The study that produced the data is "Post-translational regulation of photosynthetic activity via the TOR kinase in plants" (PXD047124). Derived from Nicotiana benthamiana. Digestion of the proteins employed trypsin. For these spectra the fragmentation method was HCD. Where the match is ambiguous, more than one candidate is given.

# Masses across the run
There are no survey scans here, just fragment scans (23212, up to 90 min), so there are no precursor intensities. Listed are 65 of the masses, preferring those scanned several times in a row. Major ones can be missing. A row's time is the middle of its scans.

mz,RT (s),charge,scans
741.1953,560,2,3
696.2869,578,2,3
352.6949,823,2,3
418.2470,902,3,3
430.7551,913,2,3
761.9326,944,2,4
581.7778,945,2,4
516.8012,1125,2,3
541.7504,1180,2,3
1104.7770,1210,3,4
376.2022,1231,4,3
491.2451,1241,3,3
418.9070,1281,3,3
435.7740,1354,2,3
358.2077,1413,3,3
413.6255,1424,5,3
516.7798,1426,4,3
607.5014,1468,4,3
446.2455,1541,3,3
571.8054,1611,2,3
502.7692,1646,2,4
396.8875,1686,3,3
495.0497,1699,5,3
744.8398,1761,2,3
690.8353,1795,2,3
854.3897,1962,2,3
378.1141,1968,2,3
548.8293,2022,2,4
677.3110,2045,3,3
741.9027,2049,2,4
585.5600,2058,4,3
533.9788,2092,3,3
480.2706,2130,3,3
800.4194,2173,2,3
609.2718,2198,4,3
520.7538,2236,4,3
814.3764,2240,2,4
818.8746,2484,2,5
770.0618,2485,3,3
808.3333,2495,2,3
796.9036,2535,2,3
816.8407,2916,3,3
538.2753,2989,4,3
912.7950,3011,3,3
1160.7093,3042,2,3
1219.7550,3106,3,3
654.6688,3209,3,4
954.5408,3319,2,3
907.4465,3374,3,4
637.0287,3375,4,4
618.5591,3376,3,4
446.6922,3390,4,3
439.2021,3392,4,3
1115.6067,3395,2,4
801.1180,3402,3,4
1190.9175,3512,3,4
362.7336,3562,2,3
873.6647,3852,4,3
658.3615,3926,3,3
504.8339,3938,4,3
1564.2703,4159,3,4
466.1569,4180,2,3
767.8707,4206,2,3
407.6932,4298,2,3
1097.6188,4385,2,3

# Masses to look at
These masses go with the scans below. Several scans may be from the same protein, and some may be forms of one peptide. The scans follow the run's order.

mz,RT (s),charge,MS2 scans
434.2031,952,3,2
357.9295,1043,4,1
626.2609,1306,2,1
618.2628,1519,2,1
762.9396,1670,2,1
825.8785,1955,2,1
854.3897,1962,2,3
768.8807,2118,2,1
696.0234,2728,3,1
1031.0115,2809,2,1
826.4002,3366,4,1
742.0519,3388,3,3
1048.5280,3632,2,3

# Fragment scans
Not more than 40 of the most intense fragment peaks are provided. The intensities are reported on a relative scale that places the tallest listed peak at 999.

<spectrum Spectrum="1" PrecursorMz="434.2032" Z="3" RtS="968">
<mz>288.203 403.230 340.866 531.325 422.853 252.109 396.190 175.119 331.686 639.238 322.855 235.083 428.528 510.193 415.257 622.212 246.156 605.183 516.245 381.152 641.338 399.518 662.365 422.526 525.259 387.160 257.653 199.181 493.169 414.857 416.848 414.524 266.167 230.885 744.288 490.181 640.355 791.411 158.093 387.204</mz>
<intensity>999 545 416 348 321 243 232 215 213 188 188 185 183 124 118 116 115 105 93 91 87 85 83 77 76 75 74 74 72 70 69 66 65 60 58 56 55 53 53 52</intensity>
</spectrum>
Peak annotations: {"y1 +R": 175.12, "y2 +L": 288.20, "y3 +D": 403.23, "y4 +K": 531.33, "y4²⁺": 266.17, "y5 +M": 662.37, "y5²⁺": 331.69, "y6 +E": 791.41, "y9³⁺ +HEE": 396.19, "b2 +NH": 252.11, "b3 +E": 381.15, "b4 +E": 510.19, "b5 +E": 639.24, "y1-NH3": 158.09, "y4-NH3²⁺": 257.65, "y6-H2O²⁺": 387.20, "y8-H2O²⁺": 516.25, "b2-NH3": 235.08, "b4-NH3": 493.17, "b5-NH3": 622.21, "parent-NH3³⁺": 428.53}
Putative peptide: NHEEEMKDLR, 99%
Source protein: Keratin, type I cytoskeletal 10 (KRT10, P13645, Homo sapiens) (or a close relative), a common contaminant

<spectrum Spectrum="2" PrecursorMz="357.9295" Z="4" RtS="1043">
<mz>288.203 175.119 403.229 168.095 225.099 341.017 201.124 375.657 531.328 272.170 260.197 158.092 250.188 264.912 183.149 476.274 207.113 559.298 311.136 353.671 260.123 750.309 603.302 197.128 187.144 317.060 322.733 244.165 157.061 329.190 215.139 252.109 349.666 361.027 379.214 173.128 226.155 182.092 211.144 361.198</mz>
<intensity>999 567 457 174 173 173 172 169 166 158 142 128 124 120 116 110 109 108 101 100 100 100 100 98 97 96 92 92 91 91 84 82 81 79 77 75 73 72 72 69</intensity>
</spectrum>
Compared with scan 1, the neutral mass is about 128.10 Da heavier. Shared peaks include scan 1's y1, y2, y3 and y4.
Peak annotations: {"y1 +R": 175.12, "y2 +L": 288.20, "y3 +D": 403.23, "y4 +K": 531.33, "y1-NH3": 158.09, "b3-NH3²⁺": 182.09, "b5-NH3²⁺": 311.14, "b6-NH3": 750.31, "b6-NH3²⁺": 375.66, "parent-NH3⁴⁺": 353.67, "internal-NH": 252.11}
Putative peptide: KNHEEEMKDLR, 65%
Source protein: Keratin, type I cytoskeletal 10 (KRT10, P13645, Homo sapiens) (or a close relative), a common contaminant, if the peptide is right

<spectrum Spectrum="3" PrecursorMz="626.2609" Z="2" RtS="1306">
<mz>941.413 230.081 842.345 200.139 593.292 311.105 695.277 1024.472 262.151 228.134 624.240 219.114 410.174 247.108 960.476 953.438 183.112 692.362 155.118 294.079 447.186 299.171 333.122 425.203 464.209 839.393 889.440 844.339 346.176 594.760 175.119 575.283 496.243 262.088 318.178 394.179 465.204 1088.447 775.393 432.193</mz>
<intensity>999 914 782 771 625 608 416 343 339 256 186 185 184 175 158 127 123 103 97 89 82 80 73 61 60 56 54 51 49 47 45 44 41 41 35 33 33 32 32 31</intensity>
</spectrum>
Peak annotations: {"y1 +R": 175.12, "y2 +S": 262.15, "y4 +SD": 464.21, "y5 +C[Carbamidomethyl]": 624.24, "y6 +A": 695.28, "y7 +F": 842.35, "y8 +V": 941.41, "y9 +M[Oxidation]": 1088.45, "b2 +YM[Oxidation]": 311.11, "b3 +V": 410.17, "y4-NH3": 447.19, "b2-CH4SO": 247.11, "b3-CH4SO": 346.18, "internal-FA": 219.11, "internal-VFA": 318.18, "internal-M[Oxidation]VF": 394.18}
Putative peptide: YM[Oxidation]VFAC[Carbamidomethyl]SDSR, 99%
Source protein: a variant or close relative of Carbonic anhydrase, chloroplastic (P27141, Nicotiana tabacum)
Probable second peptide in the scan: NIANM[Oxidation]VPAYDK, charge 2, m/z 626.31; its peaks: b2 228.13, b3 299.17, y3 425.20, y5 593.29, y6 692.36, y7 839.39, y8 953.44, y9 1024.47

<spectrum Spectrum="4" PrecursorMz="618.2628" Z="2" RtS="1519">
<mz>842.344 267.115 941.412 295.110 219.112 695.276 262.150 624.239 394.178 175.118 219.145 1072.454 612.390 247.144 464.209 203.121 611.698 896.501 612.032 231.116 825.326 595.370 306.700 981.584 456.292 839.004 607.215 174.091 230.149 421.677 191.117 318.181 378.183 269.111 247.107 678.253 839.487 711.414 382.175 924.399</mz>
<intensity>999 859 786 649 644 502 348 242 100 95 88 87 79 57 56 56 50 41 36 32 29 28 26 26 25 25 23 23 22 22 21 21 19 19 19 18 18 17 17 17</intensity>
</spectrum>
Against scan 3, this peptide measures about 16.00 Da lighter. Shared peaks include scan 3's y1, y2, y4, y5, y6, y7 and y8. Shifted by that mass: that scan's b2 to 295.11, b3 to 394.18, y9 to 1072.45.
Peak annotations: {"y1 +R": 175.12, "y2 +S": 262.15, "y4 +SD": 464.21, "y5 +C[Carbamidomethyl]": 624.24, "y6 +A": 695.28, "y7 +F": 842.34, "y7²⁺": 421.68, "y8 +V": 941.41, "y9 +M": 1072.45, "b2 +YM": 295.11, "b3 +V": 394.18, "y5-NH3": 607.22, "y6-NH3": 678.25, "a2": 267.12, "internal-FA-CO": 191.12, "internal-MV-CO": 203.12, "internal-FA": 219.11, "internal-MV": 231.12, "internal-VF": 247.14, "internal-VFA": 318.18, "internal-MVF": 378.18}
Putative peptide: YMVFAC[Carbamidomethyl]SDSR, 98%
Source protein: a variant or close relative of Carbonic anhydrase, chloroplastic (P27141, Nicotiana tabacum)

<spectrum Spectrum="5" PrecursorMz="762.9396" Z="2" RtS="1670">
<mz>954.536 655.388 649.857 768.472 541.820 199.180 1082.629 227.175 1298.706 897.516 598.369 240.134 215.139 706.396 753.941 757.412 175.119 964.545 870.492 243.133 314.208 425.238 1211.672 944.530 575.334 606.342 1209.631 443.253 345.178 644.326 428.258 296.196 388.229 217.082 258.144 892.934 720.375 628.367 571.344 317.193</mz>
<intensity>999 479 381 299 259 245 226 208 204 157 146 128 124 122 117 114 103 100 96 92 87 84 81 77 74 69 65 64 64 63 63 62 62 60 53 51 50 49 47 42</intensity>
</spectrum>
Peak annotations: {"y1 +R": 175.12, "y3 +AA": 317.19, "y4 +A": 388.23, "y6 +PI": 598.37, "y7 +G": 655.39, "y8 +L": 768.47, "y9 +E": 897.52, "y10 +G": 954.54, "y11 +K": 1082.63, "y11²⁺": 541.82, "y12 +E": 1211.67, "y12²⁺": 606.34, "y13 +S": 1298.71, "y13²⁺": 649.86, "y14²⁺ +L": 706.40, "b2 +LL": 227.18, "b3 +S": 314.21, "b4 +E": 443.25, "b5 +K": 571.34, "b6 +G": 628.37, "b7 +E": 757.41, "b8 +L": 870.49, "b3-H2O": 296.20, "b4-H2O": 425.24, "a2": 199.18, "parent-H2O²⁺": 753.94, "internal-EL-CO": 215.14, "internal-SE": 217.08, "internal-EK-H2O": 240.13, "internal-EL": 243.13, "internal-EK": 258.14, "internal-SEK": 345.18}
Putative peptide: LLSEKGELGPIAAAR, 99%
Source protein: Carbonic anhydrase, chloroplastic (P27141, Nicotiana tabacum)

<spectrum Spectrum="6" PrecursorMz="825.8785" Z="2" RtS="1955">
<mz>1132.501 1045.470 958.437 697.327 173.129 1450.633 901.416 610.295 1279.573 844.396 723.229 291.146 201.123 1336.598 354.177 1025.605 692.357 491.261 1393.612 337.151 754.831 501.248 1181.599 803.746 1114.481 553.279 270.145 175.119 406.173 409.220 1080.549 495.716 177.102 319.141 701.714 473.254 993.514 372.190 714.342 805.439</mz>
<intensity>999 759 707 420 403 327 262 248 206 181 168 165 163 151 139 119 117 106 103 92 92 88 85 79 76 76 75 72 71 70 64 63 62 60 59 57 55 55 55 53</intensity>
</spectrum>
Peak annotations: {"y1 +R": 175.12, "y3 +FS": 409.22, "y5 +GS": 553.28, "y6 +G": 610.30, "y7 +S": 697.33, "y8 +F": 844.40, "y9 +G": 901.42, "y10 +G": 958.44, "y11 +S": 1045.47, "y12 +S": 1132.50, "y13 +F": 1279.57, "y14 +G": 1336.60, "y15 +G": 1393.61, "y16 +G": 1450.63, "b2 +SL": 201.12, "b5 +GGG": 372.19, "y12-H2O": 1114.48, "b5-H2O": 354.18, "b6-H2O": 501.25, "a2": 173.13, "internal-GGGF": 319.14}
Putative peptide: SLGGGFSSGGFSGGSFSR, 99%
Source protein: Keratin, type I cytoskeletal 10 (KRT10, P13645, Homo sapiens) (or a close relative), a common contaminant

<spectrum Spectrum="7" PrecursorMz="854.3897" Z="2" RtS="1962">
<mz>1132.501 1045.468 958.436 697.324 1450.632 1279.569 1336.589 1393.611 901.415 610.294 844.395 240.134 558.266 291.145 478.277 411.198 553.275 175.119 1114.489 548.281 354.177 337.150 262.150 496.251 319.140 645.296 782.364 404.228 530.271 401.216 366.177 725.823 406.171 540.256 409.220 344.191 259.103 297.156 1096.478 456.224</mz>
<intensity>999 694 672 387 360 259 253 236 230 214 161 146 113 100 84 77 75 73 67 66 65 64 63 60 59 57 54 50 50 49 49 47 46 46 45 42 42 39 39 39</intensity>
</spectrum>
Against scan 6, this peptide measures about 57.02 Da heavier. The peaks in common include scan 6's y9, y10, y11, y12, y13, y14, y15 and y16.
Peak annotations: {"y1 +R": 175.12, "y2 +S": 262.15, "y3 +F": 409.22, "y4 +S": 496.25, "y5 +G": 553.28, "y6 +G": 610.29, "y7 +S": 697.32, "y8 +F": 844.40, "y9 +G": 901.42, "y10 +G": 958.44, "y11 +S": 1045.47, "y12 +S": 1132.50, "y13 +F": 1279.57, "y14 +G": 1336.59, "y15 +G": 1393.61, "y16 +G": 1450.63, "y16²⁺": 725.82, "y17²⁺ +L": 782.36, "y12-H2O": 1114.49, "b3-H2O": 240.13, "b4-H2O": 297.16, "b5-H2O": 354.18, "b6-H2O": 411.20, "b7-H2O": 558.27, "b8-H2O": 645.30, "internal-GGGF": 319.14}
Putative peptide: GSLGGGFSSGGFSGGSFSR, 99%
Source protein: Keratin, type I cytoskeletal 10 (KRT10, P13645, Homo sapiens) (or a close relative), a common contaminant

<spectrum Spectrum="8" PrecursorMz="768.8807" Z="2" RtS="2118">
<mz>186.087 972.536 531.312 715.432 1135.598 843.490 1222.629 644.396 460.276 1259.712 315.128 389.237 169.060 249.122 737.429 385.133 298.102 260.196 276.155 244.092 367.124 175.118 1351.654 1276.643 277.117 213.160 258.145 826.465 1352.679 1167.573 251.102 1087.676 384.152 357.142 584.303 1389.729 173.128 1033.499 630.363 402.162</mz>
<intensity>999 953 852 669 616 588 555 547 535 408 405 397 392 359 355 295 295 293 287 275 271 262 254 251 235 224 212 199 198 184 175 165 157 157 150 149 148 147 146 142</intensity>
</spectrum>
Peak annotations: {"y2 +EK": 276.16, "y3 +L": 389.24, "y4 +A": 460.28, "y5 +A": 531.31, "y6 +I": 644.40, "y7 +A": 715.43, "y8 +Q": 843.49, "y9 +E": 972.54, "y10 +Y": 1135.60, "y11 +S": 1222.63, "b2 +AN": 186.09, "b3 +E": 315.13, "b4 +S": 402.16, "y2-H2O": 258.15, "y8-NH3": 826.47, "b2-NH3": 169.06, "b3-NH3": 298.10, "b4-H2O": 384.15, "b4-NH3": 385.13, "internal-NE": 244.09, "internal-SY": 251.10}
Putative peptide: ANESYEQAIAALEK, 99%
Source protein: a variant or close relative of Carbonic anhydrase, chloroplastic (P27141, Nicotiana tabacum)

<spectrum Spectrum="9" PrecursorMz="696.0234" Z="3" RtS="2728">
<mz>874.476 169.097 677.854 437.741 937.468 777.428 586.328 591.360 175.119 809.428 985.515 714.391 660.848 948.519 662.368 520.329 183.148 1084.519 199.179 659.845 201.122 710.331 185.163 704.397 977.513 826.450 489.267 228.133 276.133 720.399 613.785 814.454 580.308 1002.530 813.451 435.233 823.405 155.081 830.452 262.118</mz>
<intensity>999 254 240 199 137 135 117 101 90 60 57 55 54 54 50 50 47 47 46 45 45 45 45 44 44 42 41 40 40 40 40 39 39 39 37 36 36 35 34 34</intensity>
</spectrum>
Peak annotations: {"y1 +R": 175.12, "y4 +FVV": 520.33, "y5 +A": 591.36, "y6 +E": 720.40, "y7 +G": 777.43, "y8 +P": 874.48, "y8²⁺": 437.74, "y9 +Q": 1002.53, "b6": 710.33, "b7 +L": 823.41, "b8 +N": 937.47, "b9 +F": 1084.52, "y9-NH3": 985.52, "internal-PG": 155.08, "internal-LN": 228.13, "internal-NF": 262.12, "internal-FQ": 276.13}
Putative peptide: VC[Carbamidomethyl]PSH[Oxidation]ILNFQPGEAFVVR, 45% / VC[Carbamidomethyl]P[Oxidation]SHILNFQPGEAFVVR, 30%
The peaks do not settle the modification site.
Source protein: a variant or close relative of Carbonic anhydrase, chloroplastic (P27141, Nicotiana tabacum), if the peptide is right

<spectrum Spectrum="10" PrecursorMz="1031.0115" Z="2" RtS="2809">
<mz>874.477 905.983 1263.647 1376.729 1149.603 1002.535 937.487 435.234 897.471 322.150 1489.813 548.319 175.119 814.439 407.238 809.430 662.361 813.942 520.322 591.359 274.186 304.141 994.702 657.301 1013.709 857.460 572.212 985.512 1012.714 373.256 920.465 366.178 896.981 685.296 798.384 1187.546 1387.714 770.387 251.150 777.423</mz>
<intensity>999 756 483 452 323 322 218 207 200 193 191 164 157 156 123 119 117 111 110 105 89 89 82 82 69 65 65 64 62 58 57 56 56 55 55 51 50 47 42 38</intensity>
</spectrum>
Peak annotations: {"y1 +R": 175.12, "y2 +V": 274.19, "y3 +V": 373.26, "y4 +F": 520.32, "y5 +A": 591.36, "y7 +GE": 777.42, "y8 +P": 874.48, "y9 +Q": 1002.54, "y10 +F": 1149.60, "y11 +N": 1263.65, "y12 +L": 1376.73, "y13 +I": 1489.81, "y14²⁺ +H": 813.94, "y15²⁺ +S": 857.46, "y16²⁺ +P": 905.98, "b5": 572.21, "b6 +I": 685.30, "b7 +L": 798.38, "b10 +NFQ": 1187.55, "y9-NH3": 985.51, "y16-H2O²⁺": 896.98, "y16-NH3²⁺": 897.47, "a6": 657.30, "a7": 770.39, "internal-HI": 251.15, "internal-PSH-H2O": 304.14, "internal-PSH": 322.15, "internal-PSHI": 435.23, "internal-PSHIL": 548.32, "internal-PSHILN": 662.36, "y14²⁺ isotope": 814.44}
Putative peptide: VC[Trioxidation]PSHILNFQPGEAFVVR, 90%
Source protein: a variant or close relative of Carbonic anhydrase, chloroplastic (P27141, Nicotiana tabacum)

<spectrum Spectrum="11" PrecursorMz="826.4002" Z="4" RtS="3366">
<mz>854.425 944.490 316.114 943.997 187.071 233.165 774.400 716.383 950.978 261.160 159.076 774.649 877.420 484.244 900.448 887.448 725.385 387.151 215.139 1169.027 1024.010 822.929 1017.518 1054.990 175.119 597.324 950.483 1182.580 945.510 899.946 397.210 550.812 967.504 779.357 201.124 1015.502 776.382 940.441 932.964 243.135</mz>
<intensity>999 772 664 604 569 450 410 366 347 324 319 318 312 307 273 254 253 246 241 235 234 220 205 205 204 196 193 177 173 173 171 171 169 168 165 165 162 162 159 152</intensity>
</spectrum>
Peak annotations: {"y3 +SYK": 397.21, "y4 +S": 484.24, "y5 +I": 597.32, "y6 +Q": 725.39, "y7 +E": 854.43, "y8 +I": 967.50, "b2 +DA": 187.07, "b3 +E": 316.11, "b4 +A": 387.15, "b16²⁺": 940.44, "b20³⁺": 779.36, "y8-NH3": 950.48, "a2": 159.08}
Putative peptide: DAEAWFNEKSKELTTEIDNNIEQISSYK, 90%
Source protein: Keratin, type I cytoskeletal 10 (KRT10, P13645, Homo sapiens) (or a close relative), a common contaminant

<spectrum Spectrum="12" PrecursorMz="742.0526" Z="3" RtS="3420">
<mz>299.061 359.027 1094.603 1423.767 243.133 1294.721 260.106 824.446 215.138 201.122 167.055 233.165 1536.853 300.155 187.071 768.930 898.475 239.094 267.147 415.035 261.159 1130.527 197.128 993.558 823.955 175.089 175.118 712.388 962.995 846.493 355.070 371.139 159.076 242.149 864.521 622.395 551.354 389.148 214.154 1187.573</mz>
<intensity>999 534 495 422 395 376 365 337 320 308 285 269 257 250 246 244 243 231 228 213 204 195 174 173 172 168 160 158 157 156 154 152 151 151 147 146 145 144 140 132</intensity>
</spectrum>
Peak annotations: {"y4": 551.35, "y5 +A": 622.40, "y7 +EL": 864.52, "y8 +E": 993.56, "y9 +T": 1094.60, "y11 +SL": 1294.72, "y12 +E": 1423.77, "y12²⁺": 712.39, "y13 +I": 1536.85, "y13²⁺": 768.93, "y15²⁺ +MQ": 898.48, "y16²⁺ +E": 963.00, "b2 +AD": 187.07, "b3 +L": 300.16, "b10": 1130.53, "y7-H2O": 846.49, "y14-H2O²⁺": 823.96, "y14-NH3²⁺": 824.45, "a2": 159.08, "internal-LT-H2O": 197.13, "internal-SL": 201.12, "internal-QI-CO": 214.15, "internal-LT": 215.14, "internal-QI": 242.15, "internal-LE": 243.13, "internal-MQ": 260.11, "internal-EMQ-H2O": 371.14, "internal-EMQ": 389.15}
Putative peptide: ADLEMQIESLTEELAYLKK, 99%
Source protein: Keratin, type I cytoskeletal 10 (KRT10, P13645, Homo sapiens) (or a close relative), a common contaminant

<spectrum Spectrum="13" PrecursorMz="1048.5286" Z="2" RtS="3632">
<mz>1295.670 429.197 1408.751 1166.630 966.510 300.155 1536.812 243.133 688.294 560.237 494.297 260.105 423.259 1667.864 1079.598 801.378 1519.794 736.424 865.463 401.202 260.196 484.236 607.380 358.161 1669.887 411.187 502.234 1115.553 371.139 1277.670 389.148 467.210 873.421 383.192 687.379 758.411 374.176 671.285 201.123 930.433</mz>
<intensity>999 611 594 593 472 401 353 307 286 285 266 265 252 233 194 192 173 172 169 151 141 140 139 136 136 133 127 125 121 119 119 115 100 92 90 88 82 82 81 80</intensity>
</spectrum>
Against scan 12, this peptide measures about 128.09 Da lighter. Recurring here: scan 12's b3. Moved by the same mass: scan 12's y4 to 423.26 (y3 here), y5 to 494.30 (y4 here), y7 to 736.42 (y6 here), y8 to 865.46 (y7 here), y9 to 966.51 (y8 here).
Peak annotations: {"y2 +LK": 260.20, "y3 +Y": 423.26, "y4 +A": 494.30, "y5 +L": 607.38, "y6 +E": 736.42, "y7 +E": 865.46, "y8 +T": 966.51, "y9 +L": 1079.60, "y10 +S": 1166.63, "y11 +E": 1295.67, "y12 +I": 1408.75, "y13 +Q": 1536.81, "y14 +M": 1667.86, "b3 +ADL": 300.16, "b4 +E": 429.20, "b5 +M": 560.24, "b6 +Q": 688.29, "b7 +I": 801.38, "y11-H2O": 1277.67, "y13-NH3": 1519.79, "b4-H2O": 411.19, "a4": 401.20, "internal-SL": 201.12, "internal-LE": 243.13, "internal-MQ": 260.11, "internal-DLE": 358.16, "internal-EMQ-H2O": 371.14, "internal-LEM": 374.18, "internal-EMQ": 389.15, "internal-LEMQ": 502.23}
Putative peptide: ADLEMQIESLTEELAYLK, 99%
Source protein: Keratin, type I cytoskeletal 10 (KRT10, P13645, Homo sapiens) (or a close relative), a common contaminant

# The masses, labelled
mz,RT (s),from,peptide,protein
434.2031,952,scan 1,NHEEEMKDLR,"KRT10 of Homo sapiens (or a close relative), a contaminant"
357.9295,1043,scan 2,KNHEEEMKDLR (uncertain),"KRT10 of Homo sapiens (or a close relative), a contaminant, if the peptide is right"
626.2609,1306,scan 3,YM[Oxidation]VFAC[Carbamidomethyl]SDSR,"a variant or close relative of Carbonic anhydrase, chloroplastic (P27141)"
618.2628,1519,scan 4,YMVFAC[Carbamidomethyl]SDSR,"a variant or close relative of Carbonic anhydrase, chloroplastic (P27141)"
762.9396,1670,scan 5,LLSEKGELGPIAAAR,"Carbonic anhydrase, chloroplastic (P27141)"
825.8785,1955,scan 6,SLGGGFSSGGFSGGSFSR,"KRT10 of Homo sapiens (or a close relative), a contaminant"
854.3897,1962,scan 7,GSLGGGFSSGGFSGGSFSR,"KRT10 of Homo sapiens (or a close relative), a contaminant"
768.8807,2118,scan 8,ANESYEQAIAALEK,"a variant or close relative of Carbonic anhydrase, chloroplastic (P27141)"
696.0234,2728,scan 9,VC[Carbamidomethyl]PSH[Oxidation]ILNFQPGEAFVVR (only a guess),"a variant or close relative of Carbonic anhydrase, chloroplastic (P27141), if the peptide is right"
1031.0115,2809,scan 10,VC[Trioxidation]PSHILNFQPGEAFVVR,"a variant or close relative of Carbonic anhydrase, chloroplastic (P27141)"
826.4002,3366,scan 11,DAEAWFNEKSKELTTEIDNNIEQISSYK,"KRT10 of Homo sapiens (or a close relative), a contaminant"
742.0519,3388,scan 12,ADLEMQIESLTEELAYLKK,"KRT10 of Homo sapiens (or a close relative), a contaminant"
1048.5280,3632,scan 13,ADLEMQIESLTEELAYLK,"KRT10 of Homo sapiens (or a close relative), a contaminant"

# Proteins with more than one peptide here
- Scans 1, 6, 7, 11, 12 and 13: 6 peptides of Keratin, type I cytoskeletal 10 (KRT10, P13645, Homo sapiens), a common contaminant. These scans cover residues 41-59, 267-295 and 335-362 of its 584 residues. Scan 2 may belong here too.
- Scans 3, 4, 5, 8 and 10: 4 peptides of Carbonic anhydrase, chloroplastic (P27141, Nicotiana tabacum) or of its close relatives. Scan 9 may belong here too.